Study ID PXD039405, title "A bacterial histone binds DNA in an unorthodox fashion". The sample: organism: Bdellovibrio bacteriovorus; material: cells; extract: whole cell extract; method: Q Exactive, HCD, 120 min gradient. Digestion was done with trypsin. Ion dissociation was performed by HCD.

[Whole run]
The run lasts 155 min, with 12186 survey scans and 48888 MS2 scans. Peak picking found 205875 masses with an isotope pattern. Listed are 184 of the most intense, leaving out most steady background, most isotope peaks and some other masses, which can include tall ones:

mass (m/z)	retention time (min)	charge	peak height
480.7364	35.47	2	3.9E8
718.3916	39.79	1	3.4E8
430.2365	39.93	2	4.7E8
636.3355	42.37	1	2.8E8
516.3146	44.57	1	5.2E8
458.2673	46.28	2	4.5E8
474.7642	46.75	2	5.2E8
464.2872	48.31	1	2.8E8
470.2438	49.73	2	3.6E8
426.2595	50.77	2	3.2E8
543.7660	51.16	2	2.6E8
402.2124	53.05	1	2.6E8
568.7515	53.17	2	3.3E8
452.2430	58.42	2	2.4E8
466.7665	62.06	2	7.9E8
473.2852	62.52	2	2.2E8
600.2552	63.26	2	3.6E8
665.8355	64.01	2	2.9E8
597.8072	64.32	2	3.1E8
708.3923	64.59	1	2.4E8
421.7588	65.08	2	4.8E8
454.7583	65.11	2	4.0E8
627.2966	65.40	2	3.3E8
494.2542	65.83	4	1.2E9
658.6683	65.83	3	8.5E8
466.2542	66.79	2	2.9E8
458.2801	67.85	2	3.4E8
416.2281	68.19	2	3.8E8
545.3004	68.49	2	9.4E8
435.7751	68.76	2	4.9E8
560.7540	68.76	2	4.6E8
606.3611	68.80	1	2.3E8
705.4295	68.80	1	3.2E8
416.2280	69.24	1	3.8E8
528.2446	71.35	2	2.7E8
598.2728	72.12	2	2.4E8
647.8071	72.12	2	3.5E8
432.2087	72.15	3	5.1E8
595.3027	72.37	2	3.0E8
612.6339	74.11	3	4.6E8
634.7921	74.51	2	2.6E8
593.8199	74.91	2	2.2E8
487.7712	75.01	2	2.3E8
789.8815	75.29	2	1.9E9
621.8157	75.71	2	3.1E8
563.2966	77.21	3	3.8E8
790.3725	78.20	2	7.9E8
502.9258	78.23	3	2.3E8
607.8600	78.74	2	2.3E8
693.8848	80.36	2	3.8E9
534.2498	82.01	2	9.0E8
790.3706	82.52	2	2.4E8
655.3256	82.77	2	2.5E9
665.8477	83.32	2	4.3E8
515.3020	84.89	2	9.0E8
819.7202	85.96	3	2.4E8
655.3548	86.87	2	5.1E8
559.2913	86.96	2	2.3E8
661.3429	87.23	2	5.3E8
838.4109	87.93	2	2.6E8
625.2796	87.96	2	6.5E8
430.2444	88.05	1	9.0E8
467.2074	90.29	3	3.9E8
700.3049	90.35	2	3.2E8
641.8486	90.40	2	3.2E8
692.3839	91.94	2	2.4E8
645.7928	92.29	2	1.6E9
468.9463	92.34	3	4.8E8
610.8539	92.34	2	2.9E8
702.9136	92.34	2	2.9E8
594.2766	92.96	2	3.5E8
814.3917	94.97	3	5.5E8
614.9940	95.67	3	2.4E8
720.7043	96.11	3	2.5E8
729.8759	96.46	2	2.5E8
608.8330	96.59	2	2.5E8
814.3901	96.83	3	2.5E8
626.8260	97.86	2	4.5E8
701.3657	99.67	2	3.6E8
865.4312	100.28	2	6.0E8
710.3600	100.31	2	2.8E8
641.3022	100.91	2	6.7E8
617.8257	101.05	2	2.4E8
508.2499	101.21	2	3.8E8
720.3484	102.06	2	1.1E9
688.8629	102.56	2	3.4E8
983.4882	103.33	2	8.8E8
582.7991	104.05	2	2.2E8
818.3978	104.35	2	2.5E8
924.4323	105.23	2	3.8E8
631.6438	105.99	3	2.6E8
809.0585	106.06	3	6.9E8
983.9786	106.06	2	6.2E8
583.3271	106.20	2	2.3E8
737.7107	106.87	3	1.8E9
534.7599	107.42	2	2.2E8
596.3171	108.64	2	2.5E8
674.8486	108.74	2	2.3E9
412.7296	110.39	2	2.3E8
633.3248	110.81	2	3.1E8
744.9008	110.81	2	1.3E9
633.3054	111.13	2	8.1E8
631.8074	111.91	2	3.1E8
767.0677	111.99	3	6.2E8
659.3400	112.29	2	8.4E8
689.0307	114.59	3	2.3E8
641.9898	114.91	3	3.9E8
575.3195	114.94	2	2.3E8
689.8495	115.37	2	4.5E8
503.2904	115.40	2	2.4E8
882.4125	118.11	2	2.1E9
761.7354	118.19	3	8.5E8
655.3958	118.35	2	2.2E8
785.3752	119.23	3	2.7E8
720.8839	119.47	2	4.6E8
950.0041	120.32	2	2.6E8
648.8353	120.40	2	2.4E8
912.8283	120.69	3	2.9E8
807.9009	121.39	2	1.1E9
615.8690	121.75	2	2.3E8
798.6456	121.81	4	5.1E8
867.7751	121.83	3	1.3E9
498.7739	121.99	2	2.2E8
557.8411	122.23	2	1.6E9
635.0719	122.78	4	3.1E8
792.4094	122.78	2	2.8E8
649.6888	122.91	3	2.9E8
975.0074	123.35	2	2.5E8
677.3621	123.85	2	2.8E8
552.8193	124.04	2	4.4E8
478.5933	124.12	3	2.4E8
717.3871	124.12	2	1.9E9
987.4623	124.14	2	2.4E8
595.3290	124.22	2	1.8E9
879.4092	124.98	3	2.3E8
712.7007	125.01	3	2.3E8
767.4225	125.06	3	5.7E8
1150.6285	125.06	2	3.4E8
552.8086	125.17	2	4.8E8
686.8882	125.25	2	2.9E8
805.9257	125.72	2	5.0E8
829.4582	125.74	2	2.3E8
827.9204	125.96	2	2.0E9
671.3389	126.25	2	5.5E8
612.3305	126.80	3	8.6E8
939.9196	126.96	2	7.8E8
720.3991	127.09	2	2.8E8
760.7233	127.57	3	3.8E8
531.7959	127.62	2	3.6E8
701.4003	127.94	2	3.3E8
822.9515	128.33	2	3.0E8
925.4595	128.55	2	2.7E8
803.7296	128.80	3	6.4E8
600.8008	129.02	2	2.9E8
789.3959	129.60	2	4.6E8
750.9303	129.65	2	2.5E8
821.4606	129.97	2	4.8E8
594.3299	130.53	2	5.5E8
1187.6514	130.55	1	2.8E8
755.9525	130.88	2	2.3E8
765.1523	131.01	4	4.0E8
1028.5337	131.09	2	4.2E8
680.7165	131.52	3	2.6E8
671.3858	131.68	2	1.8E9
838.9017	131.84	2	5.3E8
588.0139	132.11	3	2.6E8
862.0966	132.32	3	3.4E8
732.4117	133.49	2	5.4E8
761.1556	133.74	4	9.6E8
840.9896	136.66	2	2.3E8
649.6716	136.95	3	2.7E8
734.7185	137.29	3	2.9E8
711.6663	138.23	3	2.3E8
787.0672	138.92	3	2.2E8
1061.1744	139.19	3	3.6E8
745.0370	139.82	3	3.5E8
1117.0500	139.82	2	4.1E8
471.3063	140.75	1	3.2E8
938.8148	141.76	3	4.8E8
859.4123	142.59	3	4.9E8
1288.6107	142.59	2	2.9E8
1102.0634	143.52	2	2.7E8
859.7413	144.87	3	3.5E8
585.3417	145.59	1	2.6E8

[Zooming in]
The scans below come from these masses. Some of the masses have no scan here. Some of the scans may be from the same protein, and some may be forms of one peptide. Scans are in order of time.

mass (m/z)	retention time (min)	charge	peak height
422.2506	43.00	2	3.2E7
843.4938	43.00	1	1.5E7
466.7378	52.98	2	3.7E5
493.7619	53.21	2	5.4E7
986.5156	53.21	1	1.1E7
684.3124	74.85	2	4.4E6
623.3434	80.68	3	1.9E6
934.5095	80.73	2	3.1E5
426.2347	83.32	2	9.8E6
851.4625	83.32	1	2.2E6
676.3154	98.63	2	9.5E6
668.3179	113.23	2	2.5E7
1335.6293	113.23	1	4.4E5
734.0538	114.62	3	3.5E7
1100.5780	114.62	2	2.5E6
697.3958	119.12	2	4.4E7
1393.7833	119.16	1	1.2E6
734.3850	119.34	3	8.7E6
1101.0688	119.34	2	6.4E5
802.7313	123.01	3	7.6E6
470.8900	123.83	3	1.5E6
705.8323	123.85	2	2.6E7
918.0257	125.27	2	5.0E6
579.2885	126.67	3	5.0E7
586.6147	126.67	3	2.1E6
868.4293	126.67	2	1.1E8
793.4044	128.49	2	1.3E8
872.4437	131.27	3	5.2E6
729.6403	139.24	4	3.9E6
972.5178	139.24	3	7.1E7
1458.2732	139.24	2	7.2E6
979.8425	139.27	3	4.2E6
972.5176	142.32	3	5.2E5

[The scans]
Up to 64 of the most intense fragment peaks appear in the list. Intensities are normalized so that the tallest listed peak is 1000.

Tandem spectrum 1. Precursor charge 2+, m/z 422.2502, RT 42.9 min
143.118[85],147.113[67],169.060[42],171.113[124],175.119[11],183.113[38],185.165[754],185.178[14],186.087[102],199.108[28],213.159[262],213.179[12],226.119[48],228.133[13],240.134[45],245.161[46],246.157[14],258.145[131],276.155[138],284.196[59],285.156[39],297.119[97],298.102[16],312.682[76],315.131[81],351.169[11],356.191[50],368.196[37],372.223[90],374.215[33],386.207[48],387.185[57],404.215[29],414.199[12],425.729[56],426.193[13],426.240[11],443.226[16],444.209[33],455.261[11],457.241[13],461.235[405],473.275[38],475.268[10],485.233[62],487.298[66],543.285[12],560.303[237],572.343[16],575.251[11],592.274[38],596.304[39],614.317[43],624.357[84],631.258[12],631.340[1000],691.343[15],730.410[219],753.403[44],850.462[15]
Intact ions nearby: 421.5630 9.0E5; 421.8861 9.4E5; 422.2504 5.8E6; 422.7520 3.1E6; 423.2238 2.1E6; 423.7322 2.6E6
Putative peptide: IVAVGQEK (99%)
Protein: Tail-specific protease (prc, Q6MP94)
Peak assignments: 143.118 (int VA-CO), 147.113 (y1), 171.113 (int VA), 185.165 (a2), 186.087 (int GQ), 213.159 (b2), 228.133 (int AVG), 258.145 (y2-H2O), 276.155 (y2), 284.196 (b3), 285.156 (int VGQ), 356.191 (int AVGQ), 386.207 (y3-H2O), 387.185 (y3-NH3), 404.215 (y3), 443.226 (y4-H2O), 444.209 (y4-NH3), 461.235 (y4), 560.303 (y5), 614.317 (y6-NH3), 631.340 (y6), 730.410 (y7)
Probable co-eluting peptide: EGQVPEHIQAR [z=3] - 175.119 (y1), 246.157 (y2), 315.131 (b3), 374.215 (y3), 414.199 (b4), 487.298 (y4), 624.357 (y5), 753.403 (y6)

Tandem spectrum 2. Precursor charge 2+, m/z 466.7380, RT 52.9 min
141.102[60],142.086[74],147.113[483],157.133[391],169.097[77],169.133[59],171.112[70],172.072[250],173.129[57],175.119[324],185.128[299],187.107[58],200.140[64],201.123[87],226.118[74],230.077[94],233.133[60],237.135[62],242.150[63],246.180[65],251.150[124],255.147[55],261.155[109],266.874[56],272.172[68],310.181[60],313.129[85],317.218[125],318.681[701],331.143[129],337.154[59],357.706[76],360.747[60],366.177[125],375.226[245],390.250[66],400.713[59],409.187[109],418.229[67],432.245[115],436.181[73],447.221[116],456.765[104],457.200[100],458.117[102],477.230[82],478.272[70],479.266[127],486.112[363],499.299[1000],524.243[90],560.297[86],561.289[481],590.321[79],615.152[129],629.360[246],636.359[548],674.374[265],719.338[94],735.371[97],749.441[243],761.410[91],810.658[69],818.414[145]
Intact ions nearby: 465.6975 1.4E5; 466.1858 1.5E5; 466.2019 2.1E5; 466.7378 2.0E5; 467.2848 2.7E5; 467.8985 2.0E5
Putative peptide: GGGSLEDAVK (99%)
Protein: Tail-specific protease (prc, Q6MP94)
Peak assignments: 147.113 (y1), 172.072 (b3), 246.180 (y2), 317.218 (y3), 400.713 (y8-H2O 2+), 432.245 (y4), 561.289 (y5), 674.374 (y6), 761.410 (y7)

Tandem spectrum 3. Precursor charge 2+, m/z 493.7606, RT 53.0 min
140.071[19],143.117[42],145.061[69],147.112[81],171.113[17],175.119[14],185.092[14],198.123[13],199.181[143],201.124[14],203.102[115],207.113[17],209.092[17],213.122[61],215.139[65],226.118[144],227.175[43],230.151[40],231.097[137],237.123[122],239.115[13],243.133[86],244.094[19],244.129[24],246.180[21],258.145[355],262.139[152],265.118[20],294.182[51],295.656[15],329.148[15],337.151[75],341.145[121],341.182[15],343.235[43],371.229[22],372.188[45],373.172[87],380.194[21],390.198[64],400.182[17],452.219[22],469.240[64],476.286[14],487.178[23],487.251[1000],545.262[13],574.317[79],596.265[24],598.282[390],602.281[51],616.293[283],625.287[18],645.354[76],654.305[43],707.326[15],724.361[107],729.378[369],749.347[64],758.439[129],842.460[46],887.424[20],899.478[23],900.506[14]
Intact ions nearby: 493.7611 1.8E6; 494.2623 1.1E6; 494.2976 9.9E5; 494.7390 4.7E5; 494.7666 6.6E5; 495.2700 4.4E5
Putative peptide: SGLIEPQDK (99%)
Protein: Tail-specific protease (prc, Q6MP94)
Peak assignments: 143.117 (int GL-CO), 145.061 (b2), 147.112 (y1), 171.113 (int GL), 198.123 (int PQ-CO), 199.181 (int LI-CO), 215.139 (int IE-CO), 226.118 (int PQ), 227.175 (int LI), 230.151 (a3), 243.133 (int IE), 244.094 (int QD), 244.129 (y4 2+), 258.145 (b3), 262.139 (y2), 341.145 (int PQD), 343.235 (a4), 371.229 (b4), 372.188 (y3-H2O), 373.172 (y3-NH3), 390.198 (y3), 469.240 (y4-H2O), 487.251 (y4), 598.282 (y5-H2O), 616.293 (y5), 729.378 (y6), 842.460 (y7), 899.478 (y8)

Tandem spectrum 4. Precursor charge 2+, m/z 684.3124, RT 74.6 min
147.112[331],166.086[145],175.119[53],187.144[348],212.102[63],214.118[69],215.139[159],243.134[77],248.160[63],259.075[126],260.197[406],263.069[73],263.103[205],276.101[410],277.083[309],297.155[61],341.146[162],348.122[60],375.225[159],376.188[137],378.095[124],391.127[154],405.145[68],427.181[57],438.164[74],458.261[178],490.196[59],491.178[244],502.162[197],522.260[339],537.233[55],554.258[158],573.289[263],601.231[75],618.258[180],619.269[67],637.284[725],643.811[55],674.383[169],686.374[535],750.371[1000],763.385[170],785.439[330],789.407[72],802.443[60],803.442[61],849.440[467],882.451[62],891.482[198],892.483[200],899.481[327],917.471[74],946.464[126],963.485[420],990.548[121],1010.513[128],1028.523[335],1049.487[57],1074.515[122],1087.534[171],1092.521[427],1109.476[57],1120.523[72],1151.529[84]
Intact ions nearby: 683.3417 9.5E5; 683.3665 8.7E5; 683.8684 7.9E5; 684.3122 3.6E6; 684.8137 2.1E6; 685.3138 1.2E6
Putative peptide: GAM[Oxidation]ENVIDM[Oxidation]DLK (99%)
Protein: Tail-specific protease (prc, Q6MP94)
Peak assignments: 147.112 (y1), 212.102 (b3-CH4SO), 214.118 (int NV), 259.075 (int M[Oxidation]E-H2O), 260.197 (y2), 263.069 (int DM[Oxidation]), 276.101 (b3), 277.083 (int M[Oxidation]E), 341.146 (b4-CH4SO), 348.122 (int AM[Oxidation]E), 375.225 (y3), 378.095 (int DM[Oxidation]D), 391.127 (int M[Oxidation]EN), 405.145 (b4), 458.261 (y4-CH4SO), 490.196 (int M[Oxidation]ENV), 491.178 (int IDM[Oxidation]D), 502.162 (b5-NH3), 522.260 (y4), 554.258 (b6-CH4SO), 573.289 (y5-CH4SO), 601.231 (b6-NH3), 618.258 (b6), 619.269 (y5-H2O), 637.284 (y5), 686.374 (y6-CH4SO), 750.371 (y6), 785.439 (y7-CH4SO), 849.440 (y7), 899.481 (y8-CH4SO), 946.464 (y8-NH3), 963.485 (y8), 1028.523 (y9-CH4SO), 1074.515 (y9-H2O), 1092.521 (y9)

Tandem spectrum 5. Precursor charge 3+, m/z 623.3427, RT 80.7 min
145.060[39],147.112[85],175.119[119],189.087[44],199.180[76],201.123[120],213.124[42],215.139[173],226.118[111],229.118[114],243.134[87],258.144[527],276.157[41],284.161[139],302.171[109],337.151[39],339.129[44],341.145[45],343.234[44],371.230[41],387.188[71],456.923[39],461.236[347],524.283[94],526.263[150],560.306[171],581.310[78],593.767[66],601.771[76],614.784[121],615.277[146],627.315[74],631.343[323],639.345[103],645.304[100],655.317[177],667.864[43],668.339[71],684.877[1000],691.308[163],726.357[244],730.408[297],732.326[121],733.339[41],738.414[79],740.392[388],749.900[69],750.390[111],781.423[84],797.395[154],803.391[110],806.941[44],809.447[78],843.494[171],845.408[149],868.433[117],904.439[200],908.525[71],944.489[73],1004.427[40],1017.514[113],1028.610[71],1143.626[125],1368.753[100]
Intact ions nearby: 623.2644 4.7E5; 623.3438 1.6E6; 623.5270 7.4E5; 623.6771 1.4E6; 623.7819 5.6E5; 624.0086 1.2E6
Compared with scan 3, the neutral mass is about 881.50 Da heavier. Shared peaks include that scan's b2, b3, b4 and y1. Shifted by that mass, divided by the ion's charge: that scan's y2 to 1143.626 (y10 here), y4 to 1368.753 (y12 here), y4 2+ to 684.877 (y12 2+ here).
Putative peptide: SGLIEPQDK[Carbamidomethyl]IVAVGQEK (90%)
Protein: Tail-specific protease (prc, Q6MP94)
Peak assignments: 145.060 (b2), 147.112 (y1), 215.139 (int IE-CO), 226.118 (int PQ), 243.134 (int IE), 258.144 (b3), 276.157 (y2), 341.145 (int PQD), 343.234 (a4), 371.230 (b4), 387.188 (y3-NH3), 461.236 (y4), 526.263 (int PQDK[Carbamidomethyl]), 560.306 (y5), 631.343 (y6), 639.345 (int PQDK[Carbamidomethyl]I), 684.877 (y12 2+), 730.408 (y7), 738.414 (int PQDK[Carbamidomethyl]IV), 740.392 (y13-H2O 2+), 843.494 (y8), 1028.610 (y9), 1143.626 (y10), 1368.753 (y12)

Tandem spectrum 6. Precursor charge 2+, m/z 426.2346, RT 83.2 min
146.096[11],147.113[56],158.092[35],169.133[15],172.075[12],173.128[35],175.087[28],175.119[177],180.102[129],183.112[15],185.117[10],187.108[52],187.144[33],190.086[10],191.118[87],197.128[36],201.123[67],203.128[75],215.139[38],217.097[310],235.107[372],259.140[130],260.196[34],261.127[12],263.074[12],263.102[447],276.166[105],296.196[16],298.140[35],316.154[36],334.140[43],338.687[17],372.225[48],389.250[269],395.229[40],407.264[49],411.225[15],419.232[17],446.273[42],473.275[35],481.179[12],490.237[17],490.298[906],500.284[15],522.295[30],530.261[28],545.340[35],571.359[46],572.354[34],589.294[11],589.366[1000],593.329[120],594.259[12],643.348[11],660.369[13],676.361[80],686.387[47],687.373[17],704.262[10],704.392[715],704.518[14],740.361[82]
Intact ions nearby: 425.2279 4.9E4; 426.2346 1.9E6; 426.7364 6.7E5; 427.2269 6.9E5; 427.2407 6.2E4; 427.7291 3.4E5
Putative peptide: FDVTLTR (99%)
Protein: Tail-specific protease (prc, Q6MP94)
Peak assignments: 158.092 (y1-NH3), 173.128 (int VT-CO), 175.119 (y1), 183.112 (int VT-H2O), 187.144 (int TL-CO), 197.128 (int TL-H2O), 201.123 (int VT), 215.139 (int TL), 235.107 (a2), 259.140 (y2-NH3), 263.102 (b2), 276.166 (y2), 372.225 (y3-NH3), 389.250 (y3), 473.275 (y4-NH3), 490.298 (y4), 571.359 (y5-H2O), 589.366 (y5), 686.387 (y6-H2O), 704.392 (y6)
Probable co-eluting peptide: LM[Oxidation]ADFLK [z=2] - 147.113 (y1), 260.196 (y2), 261.127 (b2), 407.264 (y3), 522.295 (y4), 593.329 (y5), 594.259 (b5), 740.361 (y6)

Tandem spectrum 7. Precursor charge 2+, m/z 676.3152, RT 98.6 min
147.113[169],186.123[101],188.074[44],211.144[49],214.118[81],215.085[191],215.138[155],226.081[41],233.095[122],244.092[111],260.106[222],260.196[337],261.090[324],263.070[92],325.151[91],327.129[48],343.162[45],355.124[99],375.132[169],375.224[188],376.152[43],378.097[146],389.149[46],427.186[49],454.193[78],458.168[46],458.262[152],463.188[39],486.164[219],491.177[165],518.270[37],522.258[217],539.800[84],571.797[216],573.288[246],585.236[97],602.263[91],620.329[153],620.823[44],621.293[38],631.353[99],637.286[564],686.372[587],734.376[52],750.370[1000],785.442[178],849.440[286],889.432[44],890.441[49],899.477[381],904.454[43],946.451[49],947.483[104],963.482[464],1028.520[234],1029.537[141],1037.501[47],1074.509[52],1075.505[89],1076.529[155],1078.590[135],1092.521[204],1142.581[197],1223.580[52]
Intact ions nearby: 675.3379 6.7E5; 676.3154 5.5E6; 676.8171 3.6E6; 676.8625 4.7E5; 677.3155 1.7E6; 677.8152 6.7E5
Compared with scan 4, this peptide measures about 15.99 Da lighter. Recurring here: that scan's y2, y3, y4, y5, y6, y7, y8 and y9. Shifted by that mass: scan 4's b3 to 260.106, b4 to 389.149, b6 to 602.263.
Putative peptide: GAMENVIDM[Oxidation]DLK (99%)
Protein: Tail-specific protease (prc, Q6MP94)
Peak assignments: 147.113 (y1), 186.123 (int NV-CO), 214.118 (int NV), 226.081 (int EN-H2O), 233.095 (int ME-CO), 244.092 (int EN), 260.106 (b3), 260.196 (y2), 261.090 (int ME), 263.070 (int DM[Oxidation]), 325.151 (int ENV-H2O), 343.162 (int ENV), 375.132 (int MEN), 375.224 (y3), 376.152 (int IDM[Oxidation]), 378.097 (int DM[Oxidation]D), 389.149 (b4), 458.262 (y4-CH4SO), 486.164 (b5-NH3), 491.177 (int IDM[Oxidation]D), 522.258 (y4), 573.288 (y5-CH4SO), 585.236 (b6-NH3), 602.263 (b6), 637.286 (y5), 686.372 (y6-CH4SO), 750.370 (y6), 785.442 (y7-CH4SO), 849.440 (y7), 899.477 (y8-CH4SO), 946.451 (y8-NH3), 963.482 (y8), 1028.520 (y9-CH4SO), 1074.509 (y9-H2O), 1075.505 (y9-NH3), 1092.521 (y9)

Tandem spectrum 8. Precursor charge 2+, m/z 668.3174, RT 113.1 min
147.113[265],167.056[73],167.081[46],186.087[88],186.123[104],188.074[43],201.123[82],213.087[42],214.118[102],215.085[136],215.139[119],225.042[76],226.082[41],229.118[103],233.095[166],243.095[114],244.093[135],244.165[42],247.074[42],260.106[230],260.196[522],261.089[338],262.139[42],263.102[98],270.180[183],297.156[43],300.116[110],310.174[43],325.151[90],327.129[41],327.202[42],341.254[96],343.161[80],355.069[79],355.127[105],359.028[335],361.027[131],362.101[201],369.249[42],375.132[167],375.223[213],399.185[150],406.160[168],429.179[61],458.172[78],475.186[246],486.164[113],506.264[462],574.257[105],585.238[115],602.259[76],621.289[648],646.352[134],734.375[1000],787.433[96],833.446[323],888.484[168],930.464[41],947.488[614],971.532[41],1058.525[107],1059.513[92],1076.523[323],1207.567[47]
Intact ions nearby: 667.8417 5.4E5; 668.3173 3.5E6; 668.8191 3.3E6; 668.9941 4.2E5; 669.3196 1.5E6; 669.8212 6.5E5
Against scan 7, the neutral mass is about 16.00 Da lighter. Shared peaks include that scan's b3, b6, y1, y2 and y3. Moved by the same mass: scan 7's y4 to 506.264, y5 to 621.289, y6 to 734.375, y7 to 833.446, y8 to 947.488.
Putative peptide: GAMENVIDMDLK (99%)
Protein: Tail-specific protease (prc, Q6MP94)
Peak assignments: 147.113 (y1), 186.123 (int NV-CO), 201.123 (int ID-CO), 214.118 (int NV), 226.082 (int EN-H2O), 229.118 (int ID), 233.095 (int ME-CO), 244.093 (int EN), 247.074 (int DM), 260.106 (b3), 260.196 (y2), 261.089 (int ME), 325.151 (int ENV-H2O), 327.202 (int NVI), 343.161 (int ENV), 362.101 (int DMD), 375.132 (int MEN), 375.223 (y3), 475.186 (int IDMD), 486.164 (b5-NH3), 506.264 (y4), 585.238 (b6-NH3), 602.259 (b6), 621.289 (y5), 734.375 (y6), 833.446 (y7), 930.464 (y8-NH3), 947.488 (y8), 1058.525 (y9-H2O), 1076.523 (y9), 1207.567 (y10)

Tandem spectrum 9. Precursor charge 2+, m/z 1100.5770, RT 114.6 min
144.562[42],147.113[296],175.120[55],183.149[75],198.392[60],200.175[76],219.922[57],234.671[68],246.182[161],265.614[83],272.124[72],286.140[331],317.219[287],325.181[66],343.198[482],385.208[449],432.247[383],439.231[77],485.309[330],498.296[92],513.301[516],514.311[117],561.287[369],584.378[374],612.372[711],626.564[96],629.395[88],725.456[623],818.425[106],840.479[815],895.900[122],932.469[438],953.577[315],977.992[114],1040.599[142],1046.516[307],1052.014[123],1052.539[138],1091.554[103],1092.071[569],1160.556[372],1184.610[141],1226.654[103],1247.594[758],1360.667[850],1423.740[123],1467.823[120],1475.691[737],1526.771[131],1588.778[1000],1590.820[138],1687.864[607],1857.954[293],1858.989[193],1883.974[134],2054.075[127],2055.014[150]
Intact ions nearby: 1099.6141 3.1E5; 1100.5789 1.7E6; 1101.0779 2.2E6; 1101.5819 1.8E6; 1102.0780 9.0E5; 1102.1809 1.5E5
Compared with scan 2, the neutral mass is about 1267.68 Da heavier. Shared peaks include that scan's y1, y2, y3, y4 and y5.
Putative peptide: KVDGLVLDLSNNGGGSLEDAVK (99%)
Protein: Tail-specific protease (prc, Q6MP94)
Peak assignments: 147.113 (y1), 200.175 (a2), 246.182 (y2), 272.124 (int VDG), 286.140 (int DGL), 317.219 (y3), 343.198 (b3), 385.208 (int VDGL), 432.247 (y4), 485.309 (a5), 513.301 (b5), 561.287 (y5), 584.378 (a6), 612.372 (b6), 725.456 (b7), 818.425 (y8), 840.479 (b8), 932.469 (y10), 953.577 (b9), 977.992 (b20 2+), 1040.599 (b10), 1046.516 (y11), 1092.071 (p-NH3 2+), 1160.556 (y12), 1247.594 (y13), 1360.667 (y14), 1475.691 (y15), 1526.771 (b16), 1588.778 (y16), 1687.864 (y17), 1857.954 (y19), 2055.014 (y21-NH3)

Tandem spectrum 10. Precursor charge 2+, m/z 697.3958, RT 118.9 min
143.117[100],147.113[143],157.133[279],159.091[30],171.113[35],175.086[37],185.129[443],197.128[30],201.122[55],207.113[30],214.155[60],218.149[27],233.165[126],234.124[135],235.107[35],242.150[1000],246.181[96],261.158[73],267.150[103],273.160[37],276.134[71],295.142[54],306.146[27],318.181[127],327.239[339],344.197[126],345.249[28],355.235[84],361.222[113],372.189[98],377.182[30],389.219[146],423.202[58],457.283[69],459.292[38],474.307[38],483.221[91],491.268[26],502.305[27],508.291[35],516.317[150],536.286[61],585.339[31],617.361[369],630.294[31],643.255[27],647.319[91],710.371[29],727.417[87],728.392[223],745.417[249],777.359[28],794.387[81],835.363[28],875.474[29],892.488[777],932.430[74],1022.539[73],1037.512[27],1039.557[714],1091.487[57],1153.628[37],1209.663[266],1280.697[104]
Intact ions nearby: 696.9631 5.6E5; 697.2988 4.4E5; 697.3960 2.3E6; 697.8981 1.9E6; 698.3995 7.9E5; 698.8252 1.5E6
Putative peptide: IAGLFFQTGNVVK (99%)
Protein: Tail-specific protease (prc, Q6MP94)
Peak assignments: 143.117 (int GL-CO), 147.113 (y1), 157.133 (a2), 171.113 (int GL), 185.129 (b2), 214.155 (a3), 233.165 (int LF-CO), 242.150 (b3), 246.181 (y2), 261.158 (int LF), 267.150 (int FF-CO), 276.134 (int FQ), 295.142 (int FF), 318.181 (int GLF), 327.239 (y3-H2O), 345.249 (y3), 355.235 (b4), 372.189 (int TGNV), 377.182 (int FQT), 389.219 (int AGLF), 423.202 (int FFQ), 459.292 (y4), 474.307 (a5), 502.305 (b5), 516.317 (y5), 536.286 (int LFFQ), 617.361 (y6), 728.392 (y7-NH3), 745.417 (y7), 892.488 (y8), 1022.539 (y9-NH3), 1039.557 (y9), 1209.663 (y11), 1280.697 (y12)

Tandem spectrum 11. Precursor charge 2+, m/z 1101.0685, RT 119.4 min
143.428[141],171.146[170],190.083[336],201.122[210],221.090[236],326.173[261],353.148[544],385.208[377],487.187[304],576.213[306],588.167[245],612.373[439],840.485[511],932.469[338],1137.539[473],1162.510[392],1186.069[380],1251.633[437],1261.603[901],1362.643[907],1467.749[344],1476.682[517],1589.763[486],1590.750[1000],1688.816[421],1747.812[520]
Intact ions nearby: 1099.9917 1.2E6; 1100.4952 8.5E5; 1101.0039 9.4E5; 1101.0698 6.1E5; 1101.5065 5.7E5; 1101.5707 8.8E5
Relative to scan 9, this peptide measures about 0.98 Da heavier. Recurring here: that scan's b6, b8 and y10. Moved by the same mass: that scan's y15 to 1476.682, y16 to 1589.763, y17 to 1688.816.
Putative peptide: KVDGLVLDLSNN[Deamidated]GGGSLEDAVK (50%); KVDGLVLDLSN[Deamidated]NGGGSLEDAVK (5%)
These differ only in where the modification sits.
Protein: Tail-specific protease (prc, Q6MP94), if the peptide is right
Peak assignments, taking the likeliest candidate: 326.173 (b3-NH3), 385.208 (int VDGL), 612.373 (b6), 840.485 (b8), 932.469 (y10), 1476.682 (y15), 1589.763 (y16), 1688.816 (y17)

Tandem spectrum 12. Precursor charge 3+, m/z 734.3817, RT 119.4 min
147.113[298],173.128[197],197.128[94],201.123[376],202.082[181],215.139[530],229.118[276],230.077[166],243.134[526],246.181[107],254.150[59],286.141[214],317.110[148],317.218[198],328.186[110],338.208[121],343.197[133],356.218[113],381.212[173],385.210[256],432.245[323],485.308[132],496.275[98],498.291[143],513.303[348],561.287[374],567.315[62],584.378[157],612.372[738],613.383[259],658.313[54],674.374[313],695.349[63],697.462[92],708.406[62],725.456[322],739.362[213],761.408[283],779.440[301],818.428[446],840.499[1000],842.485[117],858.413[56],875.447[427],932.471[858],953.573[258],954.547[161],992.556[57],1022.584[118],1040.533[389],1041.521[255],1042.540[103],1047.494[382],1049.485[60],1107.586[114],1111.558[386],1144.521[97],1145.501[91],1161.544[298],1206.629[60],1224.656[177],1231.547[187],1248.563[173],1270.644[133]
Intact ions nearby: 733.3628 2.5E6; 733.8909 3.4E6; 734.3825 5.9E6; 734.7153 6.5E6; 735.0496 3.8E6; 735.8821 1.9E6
Against scan 9, this peptide measures about 0.98 Da heavier. Recurring here: scan 9's b9, y1, y2, y3, y4, y5, y8 and y10. Shifted by that mass: scan 9's y11 to 1047.494, y12 to 1161.544, y13 to 1248.563.
Putative peptide: KVDGLVLDLSNN[Deamidated]GGGSLEDAVK (98%)
Protein: Tail-specific protease (prc, Q6MP94)
Peak assignments: 147.113 (y1), 173.128 (int LS-CO), 201.123 (int LS), 202.082 (int SN), 215.139 (int LE-CO), 229.118 (int LD), 230.077 (int NN[Deamidated]), 243.134 (int LE), 246.181 (y2), 286.141 (int DGL), 317.110 (int SNN[Deamidated]), 317.218 (y3), 328.186 (int VLD), 343.197 (b3), 381.212 (y7 2+), 385.210 (int VDGL), 432.245 (y4), 485.308 (a5), 496.275 (b5-NH3), 513.303 (b5), 561.287 (y5), 584.378 (a6), 612.372 (b6), 674.374 (y6), 697.462 (a7), 725.456 (b7), 761.408 (y7), 818.428 (y8), 858.413 (y9-NH3), 875.447 (y9), 932.471 (y10), 953.573 (b9), 1022.584 (b10-H2O), 1047.494 (y11), 1144.521 (y12-NH3), 1161.544 (y12), 1231.547 (y13-NH3), 1248.563 (y13)

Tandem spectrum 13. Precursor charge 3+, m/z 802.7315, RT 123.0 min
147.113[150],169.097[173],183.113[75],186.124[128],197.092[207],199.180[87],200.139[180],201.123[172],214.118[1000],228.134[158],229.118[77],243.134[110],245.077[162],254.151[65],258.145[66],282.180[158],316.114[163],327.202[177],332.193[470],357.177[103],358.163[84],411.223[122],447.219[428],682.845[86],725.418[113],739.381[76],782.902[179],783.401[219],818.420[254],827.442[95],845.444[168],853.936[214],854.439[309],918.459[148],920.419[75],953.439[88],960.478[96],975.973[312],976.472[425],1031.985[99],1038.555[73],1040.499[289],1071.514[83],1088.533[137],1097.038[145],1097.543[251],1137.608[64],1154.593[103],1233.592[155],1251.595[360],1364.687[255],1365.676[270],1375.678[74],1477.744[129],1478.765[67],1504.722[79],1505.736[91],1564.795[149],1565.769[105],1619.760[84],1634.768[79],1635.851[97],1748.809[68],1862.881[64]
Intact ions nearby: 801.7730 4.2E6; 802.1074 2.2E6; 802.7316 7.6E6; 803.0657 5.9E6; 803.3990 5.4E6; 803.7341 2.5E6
Putative peptide: VNLEDEAASIIYQDREIN[Deamidated]GQK (99%)
Protein: Tail-specific protease (prc, Q6MP94)
Peak assignments: 147.113 (y1), 183.113 (int SI-H2O), 186.124 (a2), 197.092 (b2-NH3), 200.139 (int NL-CO), 201.123 (int SI), 214.118 (b2), 228.134 (int NL), 229.118 (int IN[Deamidated]), 243.134 (int LE), 245.077 (int ED), 258.145 (y2-NH3), 316.114 (int DEA), 327.202 (b3), 332.193 (y3), 357.177 (int NLE), 358.163 (int LED), 447.219 (y4), 682.845 (y11 2+), 739.381 (y12 2+), 782.902 (y13 2+), 783.401 (y13 2+ iso1), 818.420 (y14 2+), 827.442 (y7-H2O), 845.444 (y7), 853.936 (y15 2+), 854.439 (y15 2+ iso1), 918.459 (y16 2+), 960.478 (y8), 975.973 (y17 2+), 976.472 (y17 2+ iso1), 1031.985 (y18-NH3 2+), 1040.499 (y18 2+), 1071.514 (y9-NH3), 1088.533 (y9), 1097.038 (y19 2+), 1097.543 (y19 2+ iso1), 1233.592 (y10-H2O), 1251.595 (y10), 1364.687 (y11), 1564.795 (y13)

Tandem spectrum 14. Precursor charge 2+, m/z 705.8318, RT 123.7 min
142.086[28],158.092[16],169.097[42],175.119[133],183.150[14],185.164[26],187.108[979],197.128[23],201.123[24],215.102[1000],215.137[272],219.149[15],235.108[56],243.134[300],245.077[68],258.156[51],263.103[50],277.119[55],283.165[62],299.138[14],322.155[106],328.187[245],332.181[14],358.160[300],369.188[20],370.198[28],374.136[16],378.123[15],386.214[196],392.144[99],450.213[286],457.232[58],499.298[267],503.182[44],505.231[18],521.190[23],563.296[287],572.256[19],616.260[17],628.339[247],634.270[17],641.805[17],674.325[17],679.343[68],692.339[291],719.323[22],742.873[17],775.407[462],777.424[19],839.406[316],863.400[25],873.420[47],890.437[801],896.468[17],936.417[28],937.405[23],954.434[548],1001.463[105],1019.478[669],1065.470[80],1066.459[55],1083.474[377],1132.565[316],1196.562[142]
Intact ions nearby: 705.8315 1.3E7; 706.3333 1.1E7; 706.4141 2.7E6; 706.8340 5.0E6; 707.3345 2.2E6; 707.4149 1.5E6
Putative peptide: DVLEDFEIQM[Oxidation]R (99%)
Protein: Tail-specific protease (prc, Q6MP94)
Peak assignments: 158.092 (y1-NH3), 175.119 (y1), 187.108 (a2), 215.102 (b2), 215.137 (int LE-CO), 235.108 (int DF-CO), 243.134 (int LE), 245.077 (int ED), 258.156 (y2-CH4SO), 263.103 (int DF), 277.119 (int FE), 322.155 (y2), 328.187 (b3), 358.160 (int LED), 374.136 (int EDF-H2O), 386.214 (y3-CH4SO), 392.144 (int EDF), 450.213 (y3), 457.232 (b4), 499.298 (y4-CH4SO), 505.231 (int LEDF), 521.190 (int EDFE), 563.296 (y4), 572.256 (b5), 628.339 (y5-CH4SO), 674.325 (y5-H2O), 692.339 (y5), 719.323 (b6), 775.407 (y6-CH4SO), 839.406 (y6), 890.437 (y7-CH4SO), 936.417 (y7-H2O), 937.405 (y7-NH3), 954.434 (y7), 1019.478 (y8-CH4SO), 1065.470 (y8-H2O), 1066.459 (y8-NH3), 1083.474 (y8), 1132.565 (y9-CH4SO), 1196.562 (y9)

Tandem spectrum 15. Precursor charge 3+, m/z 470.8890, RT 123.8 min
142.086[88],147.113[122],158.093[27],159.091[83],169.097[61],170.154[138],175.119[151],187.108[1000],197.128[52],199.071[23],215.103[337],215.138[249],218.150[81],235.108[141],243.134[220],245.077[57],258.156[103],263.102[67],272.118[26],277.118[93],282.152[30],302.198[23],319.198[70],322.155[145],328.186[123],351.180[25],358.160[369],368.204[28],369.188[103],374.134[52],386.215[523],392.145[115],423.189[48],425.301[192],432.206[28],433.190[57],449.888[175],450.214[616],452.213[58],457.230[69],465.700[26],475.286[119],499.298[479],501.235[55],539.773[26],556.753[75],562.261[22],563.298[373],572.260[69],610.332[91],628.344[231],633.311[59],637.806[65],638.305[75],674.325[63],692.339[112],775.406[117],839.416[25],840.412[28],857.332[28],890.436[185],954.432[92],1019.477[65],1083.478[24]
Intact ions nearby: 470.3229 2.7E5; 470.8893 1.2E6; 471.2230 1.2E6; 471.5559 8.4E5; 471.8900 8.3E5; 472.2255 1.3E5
Same neutral mass as scan 14, in a different charge state and at about the same time. Shared peaks include scan 14's y1, y2, y3, y4, y5, y6, y7 and y8.
Putative peptide: DVLEDFEIQM[Oxidation]R (99%)
Protein: Tail-specific protease (prc, Q6MP94)
Peak assignments: 158.093 (y1-NH3), 175.119 (y1), 187.108 (a2), 215.103 (b2), 258.156 (y2-CH4SO), 282.152 (y4 2+), 322.155 (y2), 328.186 (b3), 358.160 (int LED), 374.134 (int EDF-H2O), 386.215 (y3-CH4SO), 392.145 (int EDF), 432.206 (y3-H2O), 433.190 (y3-NH3), 450.214 (y3), 457.230 (b4), 499.298 (y4-CH4SO), 563.298 (y4), 572.260 (b5), 628.344 (y5-CH4SO), 674.325 (y5-H2O), 692.339 (y5), 775.406 (y6-CH4SO), 839.416 (y6), 890.436 (y7-CH4SO), 954.432 (y7), 1019.477 (y8-CH4SO), 1083.478 (y8)

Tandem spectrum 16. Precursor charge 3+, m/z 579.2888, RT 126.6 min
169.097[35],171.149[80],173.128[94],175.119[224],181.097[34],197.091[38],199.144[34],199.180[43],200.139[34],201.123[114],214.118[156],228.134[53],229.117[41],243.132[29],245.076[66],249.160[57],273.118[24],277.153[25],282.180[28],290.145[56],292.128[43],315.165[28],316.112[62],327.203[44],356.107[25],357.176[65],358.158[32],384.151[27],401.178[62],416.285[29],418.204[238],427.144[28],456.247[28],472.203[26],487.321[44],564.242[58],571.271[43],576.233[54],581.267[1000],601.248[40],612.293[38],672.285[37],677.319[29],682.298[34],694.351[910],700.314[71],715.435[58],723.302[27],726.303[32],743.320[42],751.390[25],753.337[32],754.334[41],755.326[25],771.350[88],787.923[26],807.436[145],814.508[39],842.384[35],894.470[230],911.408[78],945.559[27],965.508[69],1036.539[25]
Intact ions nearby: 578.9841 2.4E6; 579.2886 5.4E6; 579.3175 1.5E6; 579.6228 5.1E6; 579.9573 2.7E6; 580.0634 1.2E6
Compared with scan 13, the neutral mass is about 670.33 Da lighter. The peaks in common include scan 13's b2 and b3. Moved by the same mass: that scan's y7 to 175.119 (y1 here), y8 to 290.145 (y2 here), y9 to 418.204 (y3 here), y10 to 581.267 (y4 here), y11 to 694.351 (y5 here).
Putative peptide: VNLEDEAASIIYQDR (99%)
Protein: Tail-specific protease (prc, Q6MP94)
Peak assignments: 173.128 (int SI-CO), 175.119 (y1), 197.091 (b2-NH3), 200.139 (int NL-CO), 201.123 (int SI), 214.118 (b2), 228.134 (int NL), 243.132 (int LE), 245.076 (int ED), 249.160 (int IY-CO), 273.118 (y2-NH3), 277.153 (int IY), 290.145 (y2), 292.128 (int YQ), 316.112 (int DEA), 327.203 (b3), 357.176 (int NLE), 358.158 (int LED), 401.178 (y3-NH3), 418.204 (y3), 456.247 (b4), 472.203 (int NLED), 564.242 (y4-NH3), 571.271 (b5), 581.267 (y4), 677.319 (y5-NH3), 682.298 (b6-H2O), 694.351 (y5), 700.314 (b6), 753.337 (b7-H2O), 771.350 (b7), 807.436 (y6), 842.384 (b8), 894.470 (y7), 911.408 (b9-H2O), 965.508 (y8), 1036.539 (y9)

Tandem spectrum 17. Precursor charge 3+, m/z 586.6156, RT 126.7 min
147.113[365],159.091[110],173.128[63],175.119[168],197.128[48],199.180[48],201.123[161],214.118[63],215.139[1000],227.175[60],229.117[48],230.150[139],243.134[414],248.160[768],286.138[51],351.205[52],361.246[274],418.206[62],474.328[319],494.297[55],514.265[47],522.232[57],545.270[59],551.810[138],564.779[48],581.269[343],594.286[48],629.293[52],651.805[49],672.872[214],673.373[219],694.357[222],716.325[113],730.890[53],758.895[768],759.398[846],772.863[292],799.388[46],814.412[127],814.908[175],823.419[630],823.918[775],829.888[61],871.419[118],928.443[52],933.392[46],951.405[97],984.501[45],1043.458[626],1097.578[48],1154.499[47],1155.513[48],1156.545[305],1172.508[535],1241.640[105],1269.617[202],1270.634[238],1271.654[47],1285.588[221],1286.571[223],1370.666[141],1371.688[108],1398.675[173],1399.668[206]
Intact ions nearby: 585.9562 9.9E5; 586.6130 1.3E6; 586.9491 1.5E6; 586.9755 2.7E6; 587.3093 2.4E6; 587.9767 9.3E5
Putative peptide: VNLEDEAASIIYQDR and a sodium ion in place of a proton (+21.982 Da), position not fixed by the fragments (40%)
Protein: Tail-specific protease (prc, Q6MP94), if the peptide is right
Peak assignments: 175.119 (y1), 214.118 (b2), 418.206 (y3), 581.269 (y4), 594.286 (y10 2+), 651.805 (y11 2+), 694.357 (y5), 716.325 (y12 2+), 772.863 (y13 2+), 829.888 (y14 2+), 933.392 (b9-H2O), 951.405 (b9), 1285.588 (y11-NH3)

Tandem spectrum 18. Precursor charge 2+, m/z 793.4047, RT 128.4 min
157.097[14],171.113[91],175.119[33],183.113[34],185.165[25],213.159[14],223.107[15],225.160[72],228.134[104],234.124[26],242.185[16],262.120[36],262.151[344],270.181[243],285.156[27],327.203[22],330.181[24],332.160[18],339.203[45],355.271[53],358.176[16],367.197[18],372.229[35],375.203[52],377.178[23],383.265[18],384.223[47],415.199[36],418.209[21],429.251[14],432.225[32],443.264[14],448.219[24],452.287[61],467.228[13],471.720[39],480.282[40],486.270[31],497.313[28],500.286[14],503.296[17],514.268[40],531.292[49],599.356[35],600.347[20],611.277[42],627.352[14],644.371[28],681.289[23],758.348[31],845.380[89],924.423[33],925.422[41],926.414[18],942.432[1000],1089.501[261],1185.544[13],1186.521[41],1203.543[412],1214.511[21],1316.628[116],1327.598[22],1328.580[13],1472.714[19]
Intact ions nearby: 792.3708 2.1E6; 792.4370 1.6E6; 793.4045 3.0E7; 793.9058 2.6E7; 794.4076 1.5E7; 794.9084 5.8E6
Putative peptide: IGVINFPSFYADSR (99%)
Protein: Tail-specific protease (prc, Q6MP94)
Peak assignments: 157.097 (int GV), 171.113 (b2), 175.119 (y1), 185.165 (int VI-CO), 213.159 (int VI), 228.134 (int IN), 234.124 (int NF-CO), 242.185 (a3), 262.120 (int NF), 262.151 (y2), 270.181 (b3), 327.203 (int VIN), 332.160 (int FPS), 355.271 (a4), 375.203 (int INF), 377.178 (y3), 383.265 (b4), 384.223 (int GVIN), 448.219 (y4), 471.720 (y8 2+), 480.282 (b5-NH3), 497.313 (b5), 611.277 (y5), 627.352 (b6-NH3), 644.371 (b6), 681.289 (int PSFYAD), 758.348 (y6), 845.380 (y7), 924.423 (y8-H2O), 942.432 (y8), 1089.501 (y9), 1185.544 (y10-H2O), 1186.521 (y10-NH3), 1203.543 (y10), 1316.628 (y11), 1472.714 (y13)

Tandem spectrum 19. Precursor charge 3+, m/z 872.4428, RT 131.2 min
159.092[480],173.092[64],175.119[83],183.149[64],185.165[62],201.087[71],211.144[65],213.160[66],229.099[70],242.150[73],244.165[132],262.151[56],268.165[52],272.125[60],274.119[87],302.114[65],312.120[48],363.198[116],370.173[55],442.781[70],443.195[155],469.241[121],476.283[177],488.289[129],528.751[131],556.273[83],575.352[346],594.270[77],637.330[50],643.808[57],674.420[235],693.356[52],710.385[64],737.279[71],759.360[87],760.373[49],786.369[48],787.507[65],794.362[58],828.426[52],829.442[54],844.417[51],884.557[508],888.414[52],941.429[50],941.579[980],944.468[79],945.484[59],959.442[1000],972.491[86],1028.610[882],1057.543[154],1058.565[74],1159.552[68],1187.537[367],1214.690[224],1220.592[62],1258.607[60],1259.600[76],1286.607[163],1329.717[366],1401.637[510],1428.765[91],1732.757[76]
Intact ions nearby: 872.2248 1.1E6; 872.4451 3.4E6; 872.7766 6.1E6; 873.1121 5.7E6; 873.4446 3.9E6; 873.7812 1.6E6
Putative peptide: AESALRDTDPMVDWSGPLVVLTSR (99%)
Protein: Tail-specific protease (prc, Q6MP94)
Peak assignments: 159.092 (immonium W), 173.092 (a2), 175.119 (y1), 183.149 (int PL-CO), 185.165 (int LV-CO), 201.087 (b2), 211.144 (int PL), 213.160 (int LV), 229.099 (int PM), 262.151 (y2), 268.165 (int GPL), 274.119 (int WS), 302.114 (int DW), 363.198 (y3), 442.781 (y8 2+), 443.195 (int DPMV), 476.283 (y4), 528.751 (b10 2+), 575.352 (y5), 594.270 (b11 2+), 643.808 (b12 2+), 674.420 (y6), 787.507 (y7), 794.362 (b14 2+), 844.417 (b8), 884.557 (y8), 941.429 (b9-H2O), 941.579 (y9), 959.442 (b9), 1028.610 (y10), 1187.537 (b11), 1214.690 (y11), 1258.607 (a12), 1259.600 (a12 iso1), 1286.607 (b12), 1329.717 (y12), 1401.637 (b13)

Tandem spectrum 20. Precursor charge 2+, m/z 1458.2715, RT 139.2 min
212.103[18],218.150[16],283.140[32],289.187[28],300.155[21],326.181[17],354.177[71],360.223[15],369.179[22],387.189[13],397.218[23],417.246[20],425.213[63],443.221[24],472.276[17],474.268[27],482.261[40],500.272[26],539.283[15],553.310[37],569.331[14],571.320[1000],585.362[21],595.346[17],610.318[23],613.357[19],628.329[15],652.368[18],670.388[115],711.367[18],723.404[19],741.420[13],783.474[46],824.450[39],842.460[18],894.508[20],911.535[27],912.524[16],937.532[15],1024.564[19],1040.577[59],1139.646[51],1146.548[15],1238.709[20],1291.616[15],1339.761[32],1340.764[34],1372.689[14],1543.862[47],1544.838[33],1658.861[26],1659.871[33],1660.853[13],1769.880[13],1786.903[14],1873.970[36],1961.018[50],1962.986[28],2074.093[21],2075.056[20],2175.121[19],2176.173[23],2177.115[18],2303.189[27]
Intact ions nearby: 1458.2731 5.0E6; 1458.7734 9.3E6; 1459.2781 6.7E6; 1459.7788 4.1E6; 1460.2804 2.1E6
Putative peptide: LSLEGIGATLSSQDGFTVVEQLVPGGAAAK (99%)
Protein: Tail-specific protease (prc, Q6MP94)
Peak assignments: 212.103 (int PGG), 218.150 (y2), 283.140 (int PGGA), 289.187 (y3), 300.155 (int LEG), 354.177 (int PGGAA), 360.223 (y4), 387.189 (int SLEG), 417.246 (y5), 425.213 (int PGGAAA), 472.276 (a5), 474.268 (y6), 482.261 (b5-H2O), 500.272 (b5), 571.320 (y7), 585.362 (a6), 595.346 (b6-H2O), 613.357 (b6), 652.368 (b7-H2O), 670.388 (b7), 723.404 (b8-H2O), 741.420 (b8), 783.474 (y9), 824.450 (b9-H2O), 842.460 (b9), 894.508 (y10-NH3), 911.535 (y10), 937.532 (b10-H2O), 1024.564 (b11-H2O), 1040.577 (y11), 1139.646 (y12), 1238.709 (y13), 1339.761 (y14), 1340.764 (y14 iso1), 1372.689 (b14), 1543.862 (y16), 1658.861 (y17), 1659.871 (y17 iso1), 1873.970 (y19), 1961.018 (y20), 2074.093 (y21), 2175.121 (y22), 2303.189 (y24)

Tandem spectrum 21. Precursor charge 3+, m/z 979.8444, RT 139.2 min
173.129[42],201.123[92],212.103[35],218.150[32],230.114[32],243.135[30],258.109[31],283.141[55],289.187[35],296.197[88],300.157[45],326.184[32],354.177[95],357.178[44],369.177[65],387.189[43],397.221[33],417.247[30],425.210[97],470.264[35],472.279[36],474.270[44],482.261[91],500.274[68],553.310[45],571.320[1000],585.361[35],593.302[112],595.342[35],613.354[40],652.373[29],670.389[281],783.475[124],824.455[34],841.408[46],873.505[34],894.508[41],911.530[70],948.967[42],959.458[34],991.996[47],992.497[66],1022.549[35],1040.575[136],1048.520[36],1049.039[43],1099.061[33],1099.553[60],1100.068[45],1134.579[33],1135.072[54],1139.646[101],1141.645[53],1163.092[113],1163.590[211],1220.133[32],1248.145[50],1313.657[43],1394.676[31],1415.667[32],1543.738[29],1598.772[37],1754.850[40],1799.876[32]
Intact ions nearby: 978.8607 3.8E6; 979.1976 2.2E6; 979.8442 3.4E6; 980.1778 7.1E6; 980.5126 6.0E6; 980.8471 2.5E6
Relative to scan 20, this peptide measures about 21.98 Da heavier. Shared peaks include scan 20's y3, y5, y6, y7, y9, y10, y11 and y12. Moved by the same mass: that scan's b14 to 1394.676.
Putative peptide: LSLEGIGATLSSQDGFTVVEQLVPGGAAAK + a sodium ion in place of a proton (+21.982 Da) (site open) (90%)
Protein: Tail-specific protease (prc, Q6MP94)
Peak assignments: 173.129 (a2), 201.123 (b2), 212.103 (int PGG), 218.150 (y2), 230.114 (int GAT), 243.135 (int LE), 258.109 (int EQ), 283.141 (int PGGA), 289.187 (y3), 296.197 (b3-H2O), 300.157 (int LEG), 354.177 (int PGGAA), 357.178 (int VEQ), 387.189 (int SLEG), 417.247 (y5), 470.264 (int VEQL), 472.279 (a5), 474.270 (y6), 482.261 (b5-H2O), 500.274 (b5), 571.320 (y7), 585.361 (a6), 595.342 (b6-H2O), 613.354 (b6), 652.373 (b7-H2O), 783.475 (y9), 824.455 (b9-H2O), 894.508 (y10-NH3), 911.530 (y10), 991.996 (y20 2+), 992.497 (y20 2+ iso1), 1040.575 (y11), 1099.061 (y22 2+), 1134.579 (y23 2+), 1135.072 (y23 2+ iso1), 1139.646 (y12), 1163.092 (y24 2+), 1163.590 (y24 2+ iso1), 1248.145 (y26 2+), 1394.676 (b14), 1598.772 (b16)

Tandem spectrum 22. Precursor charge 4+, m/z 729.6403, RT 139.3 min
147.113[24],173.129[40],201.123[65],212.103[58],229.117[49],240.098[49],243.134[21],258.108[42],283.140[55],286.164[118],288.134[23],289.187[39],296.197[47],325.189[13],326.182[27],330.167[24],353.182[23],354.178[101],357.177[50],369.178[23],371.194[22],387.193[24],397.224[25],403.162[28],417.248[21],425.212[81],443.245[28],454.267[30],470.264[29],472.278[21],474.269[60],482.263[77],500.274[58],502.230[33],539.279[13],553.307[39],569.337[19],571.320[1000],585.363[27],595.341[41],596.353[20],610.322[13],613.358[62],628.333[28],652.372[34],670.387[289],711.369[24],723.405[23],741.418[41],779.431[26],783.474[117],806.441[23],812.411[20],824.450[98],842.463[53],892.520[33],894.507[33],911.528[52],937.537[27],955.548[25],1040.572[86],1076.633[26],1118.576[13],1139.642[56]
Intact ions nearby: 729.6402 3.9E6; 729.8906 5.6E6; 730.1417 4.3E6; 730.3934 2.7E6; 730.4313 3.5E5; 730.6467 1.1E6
Same neutral mass as scan 20, at another charge and at about the same time. Shared peaks include scan 20's y3, y5, y6, y7, y9, y10, y11 and y12.
Putative peptide: LSLEGIGATLSSQDGFTVVEQLVPGGAAAK (99%)
Protein: Tail-specific protease (prc, Q6MP94)
Peak assignments: 147.113 (y1), 173.129 (a2), 201.123 (b2), 212.103 (int PGG), 229.117 (int VE), 240.098 (int EQ-H2O), 243.134 (int LE), 258.108 (int EQ), 283.140 (int PGGA), 286.164 (y7 2+), 289.187 (y3), 296.197 (b3-H2O), 330.167 (int SLE), 353.182 (int EQL-H2O), 354.178 (int PGGAA), 357.177 (int VEQ), 371.194 (int EQL), 417.248 (y5), 425.212 (int PGGAAA), 443.245 (b4), 470.264 (int VEQL), 472.278 (a5), 474.269 (y6), 482.263 (b5-H2O), 500.274 (b5), 571.320 (y7), 585.363 (a6), 595.341 (b6-H2O), 613.358 (b6), 652.372 (b7-H2O), 670.387 (b7), 723.405 (b8-H2O), 741.418 (b8), 783.474 (y9), 824.450 (b9-H2O), 842.463 (b9), 894.507 (y10-NH3), 911.528 (y10), 937.537 (b10-H2O), 955.548 (b10), 1040.572 (y11), 1139.642 (y12)
Probable co-eluting peptide: TPLAAIIGFSDLLK [z=2] - 454.267 (b5), 779.431 (y7), 892.520 (y8), 1076.633 (y10)

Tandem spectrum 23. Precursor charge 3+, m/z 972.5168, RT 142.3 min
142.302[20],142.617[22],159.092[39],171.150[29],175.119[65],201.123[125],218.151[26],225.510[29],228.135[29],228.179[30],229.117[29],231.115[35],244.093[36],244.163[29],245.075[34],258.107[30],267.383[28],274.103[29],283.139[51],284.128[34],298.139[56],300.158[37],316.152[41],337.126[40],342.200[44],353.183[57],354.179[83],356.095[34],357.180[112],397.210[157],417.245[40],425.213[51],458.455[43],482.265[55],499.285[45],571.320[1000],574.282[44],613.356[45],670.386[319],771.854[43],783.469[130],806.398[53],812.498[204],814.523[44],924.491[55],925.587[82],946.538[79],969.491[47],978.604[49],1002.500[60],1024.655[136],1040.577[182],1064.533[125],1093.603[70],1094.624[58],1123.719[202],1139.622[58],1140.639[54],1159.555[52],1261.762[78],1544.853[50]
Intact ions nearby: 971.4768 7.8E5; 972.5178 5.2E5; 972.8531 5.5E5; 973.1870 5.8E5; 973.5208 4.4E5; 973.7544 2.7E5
The same neutral mass as scan 20, in a different charge state, but 3 min later. Recurring here: scan 20's b6, b7, y2, y5, y7, y9, y11 and y12.
Putative peptide: LSLEGIGATLSSQDGFTVVEQLVPGGAAAK (90%)
Protein: Tail-specific protease (prc, Q6MP94)
Peak assignments: 201.123 (b2), 218.151 (y2), 228.135 (int GIG), 283.139 (int PGGA), 300.158 (int LEG), 354.179 (int PGGAA), 357.180 (int VEQ), 417.245 (y5), 425.213 (int PGGAAA), 482.265 (b5-H2O), 571.320 (y7), 613.356 (b6), 670.386 (b7), 783.469 (y9), 1040.577 (y11), 1139.622 (y12)

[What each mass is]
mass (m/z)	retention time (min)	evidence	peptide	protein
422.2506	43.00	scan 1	IVAVGQEK	prc
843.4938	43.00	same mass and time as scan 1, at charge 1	IVAVGQEK	prc
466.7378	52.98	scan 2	GGGSLEDAVK	prc
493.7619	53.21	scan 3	SGLIEPQDK	prc
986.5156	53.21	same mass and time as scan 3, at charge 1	SGLIEPQDK	prc
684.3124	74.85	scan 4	GAM[Oxidation]ENVIDM[Oxidation]DLK	prc
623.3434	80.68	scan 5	SGLIEPQDK[Carbamidomethyl]IVAVGQEK	prc
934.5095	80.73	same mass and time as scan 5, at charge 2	SGLIEPQDK[Carbamidomethyl]IVAVGQEK	prc
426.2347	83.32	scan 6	FDVTLTR	prc
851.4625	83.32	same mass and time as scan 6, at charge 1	FDVTLTR	prc
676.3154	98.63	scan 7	GAMENVIDM[Oxidation]DLK	prc
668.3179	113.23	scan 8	GAMENVIDMDLK	prc
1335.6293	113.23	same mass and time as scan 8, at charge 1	GAMENVIDMDLK	prc
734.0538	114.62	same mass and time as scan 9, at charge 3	KVDGLVLDLSNNGGGSLEDAVK	prc
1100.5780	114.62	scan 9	KVDGLVLDLSNNGGGSLEDAVK	prc
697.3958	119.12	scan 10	IAGLFFQTGNVVK	prc
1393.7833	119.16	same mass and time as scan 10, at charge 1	IAGLFFQTGNVVK	prc
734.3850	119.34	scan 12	KVDGLVLDLSNN[Deamidated]GGGSLEDAVK	prc
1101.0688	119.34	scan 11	KVDGLVLDLSNN[Deamidated]GGGSLEDAVK (uncertain)	prc, if the peptide is right
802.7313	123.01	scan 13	VNLEDEAASIIYQDREIN[Deamidated]GQK	prc
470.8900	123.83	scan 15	DVLEDFEIQM[Oxidation]R	prc
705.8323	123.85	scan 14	DVLEDFEIQM[Oxidation]R	prc
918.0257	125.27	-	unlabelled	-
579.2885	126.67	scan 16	VNLEDEAASIIYQDR	prc
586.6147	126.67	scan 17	VNLEDEAASIIYQDR and a sodium ion in place of a proton (+21.982 Da), position not fixed by the fragments (only a guess)	prc, if the peptide is right
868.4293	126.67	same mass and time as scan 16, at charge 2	VNLEDEAASIIYQDR	prc
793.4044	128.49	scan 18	IGVINFPSFYADSR	prc
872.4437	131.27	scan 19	AESALRDTDPMVDWSGPLVVLTSR	prc
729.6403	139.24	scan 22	LSLEGIGATLSSQDGFTVVEQLVPGGAAAK	prc
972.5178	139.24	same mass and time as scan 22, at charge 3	LSLEGIGATLSSQDGFTVVEQLVPGGAAAK	prc
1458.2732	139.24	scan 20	LSLEGIGATLSSQDGFTVVEQLVPGGAAAK	prc
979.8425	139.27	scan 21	LSLEGIGATLSSQDGFTVVEQLVPGGAAAK and a sodium ion in place of a proton (+21.982 Da), position not fixed by the fragments	prc
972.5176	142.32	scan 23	LSLEGIGATLSSQDGFTVVEQLVPGGAAAK	prc

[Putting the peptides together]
- Scans 1, 2, 3, 4, 5, 6, 7, 8, 9, 10, 12, 13, 14, 15, 16, 18, 19, 20, 21, 22 and 23: 14 peptides of Tail-specific protease (prc, Q6MP94). These scans cover residues 223-292, 321-327, 330-350, 353-366, 387-421 and 430-453 of its 673 residues. Scans 11 and 17 may belong here too.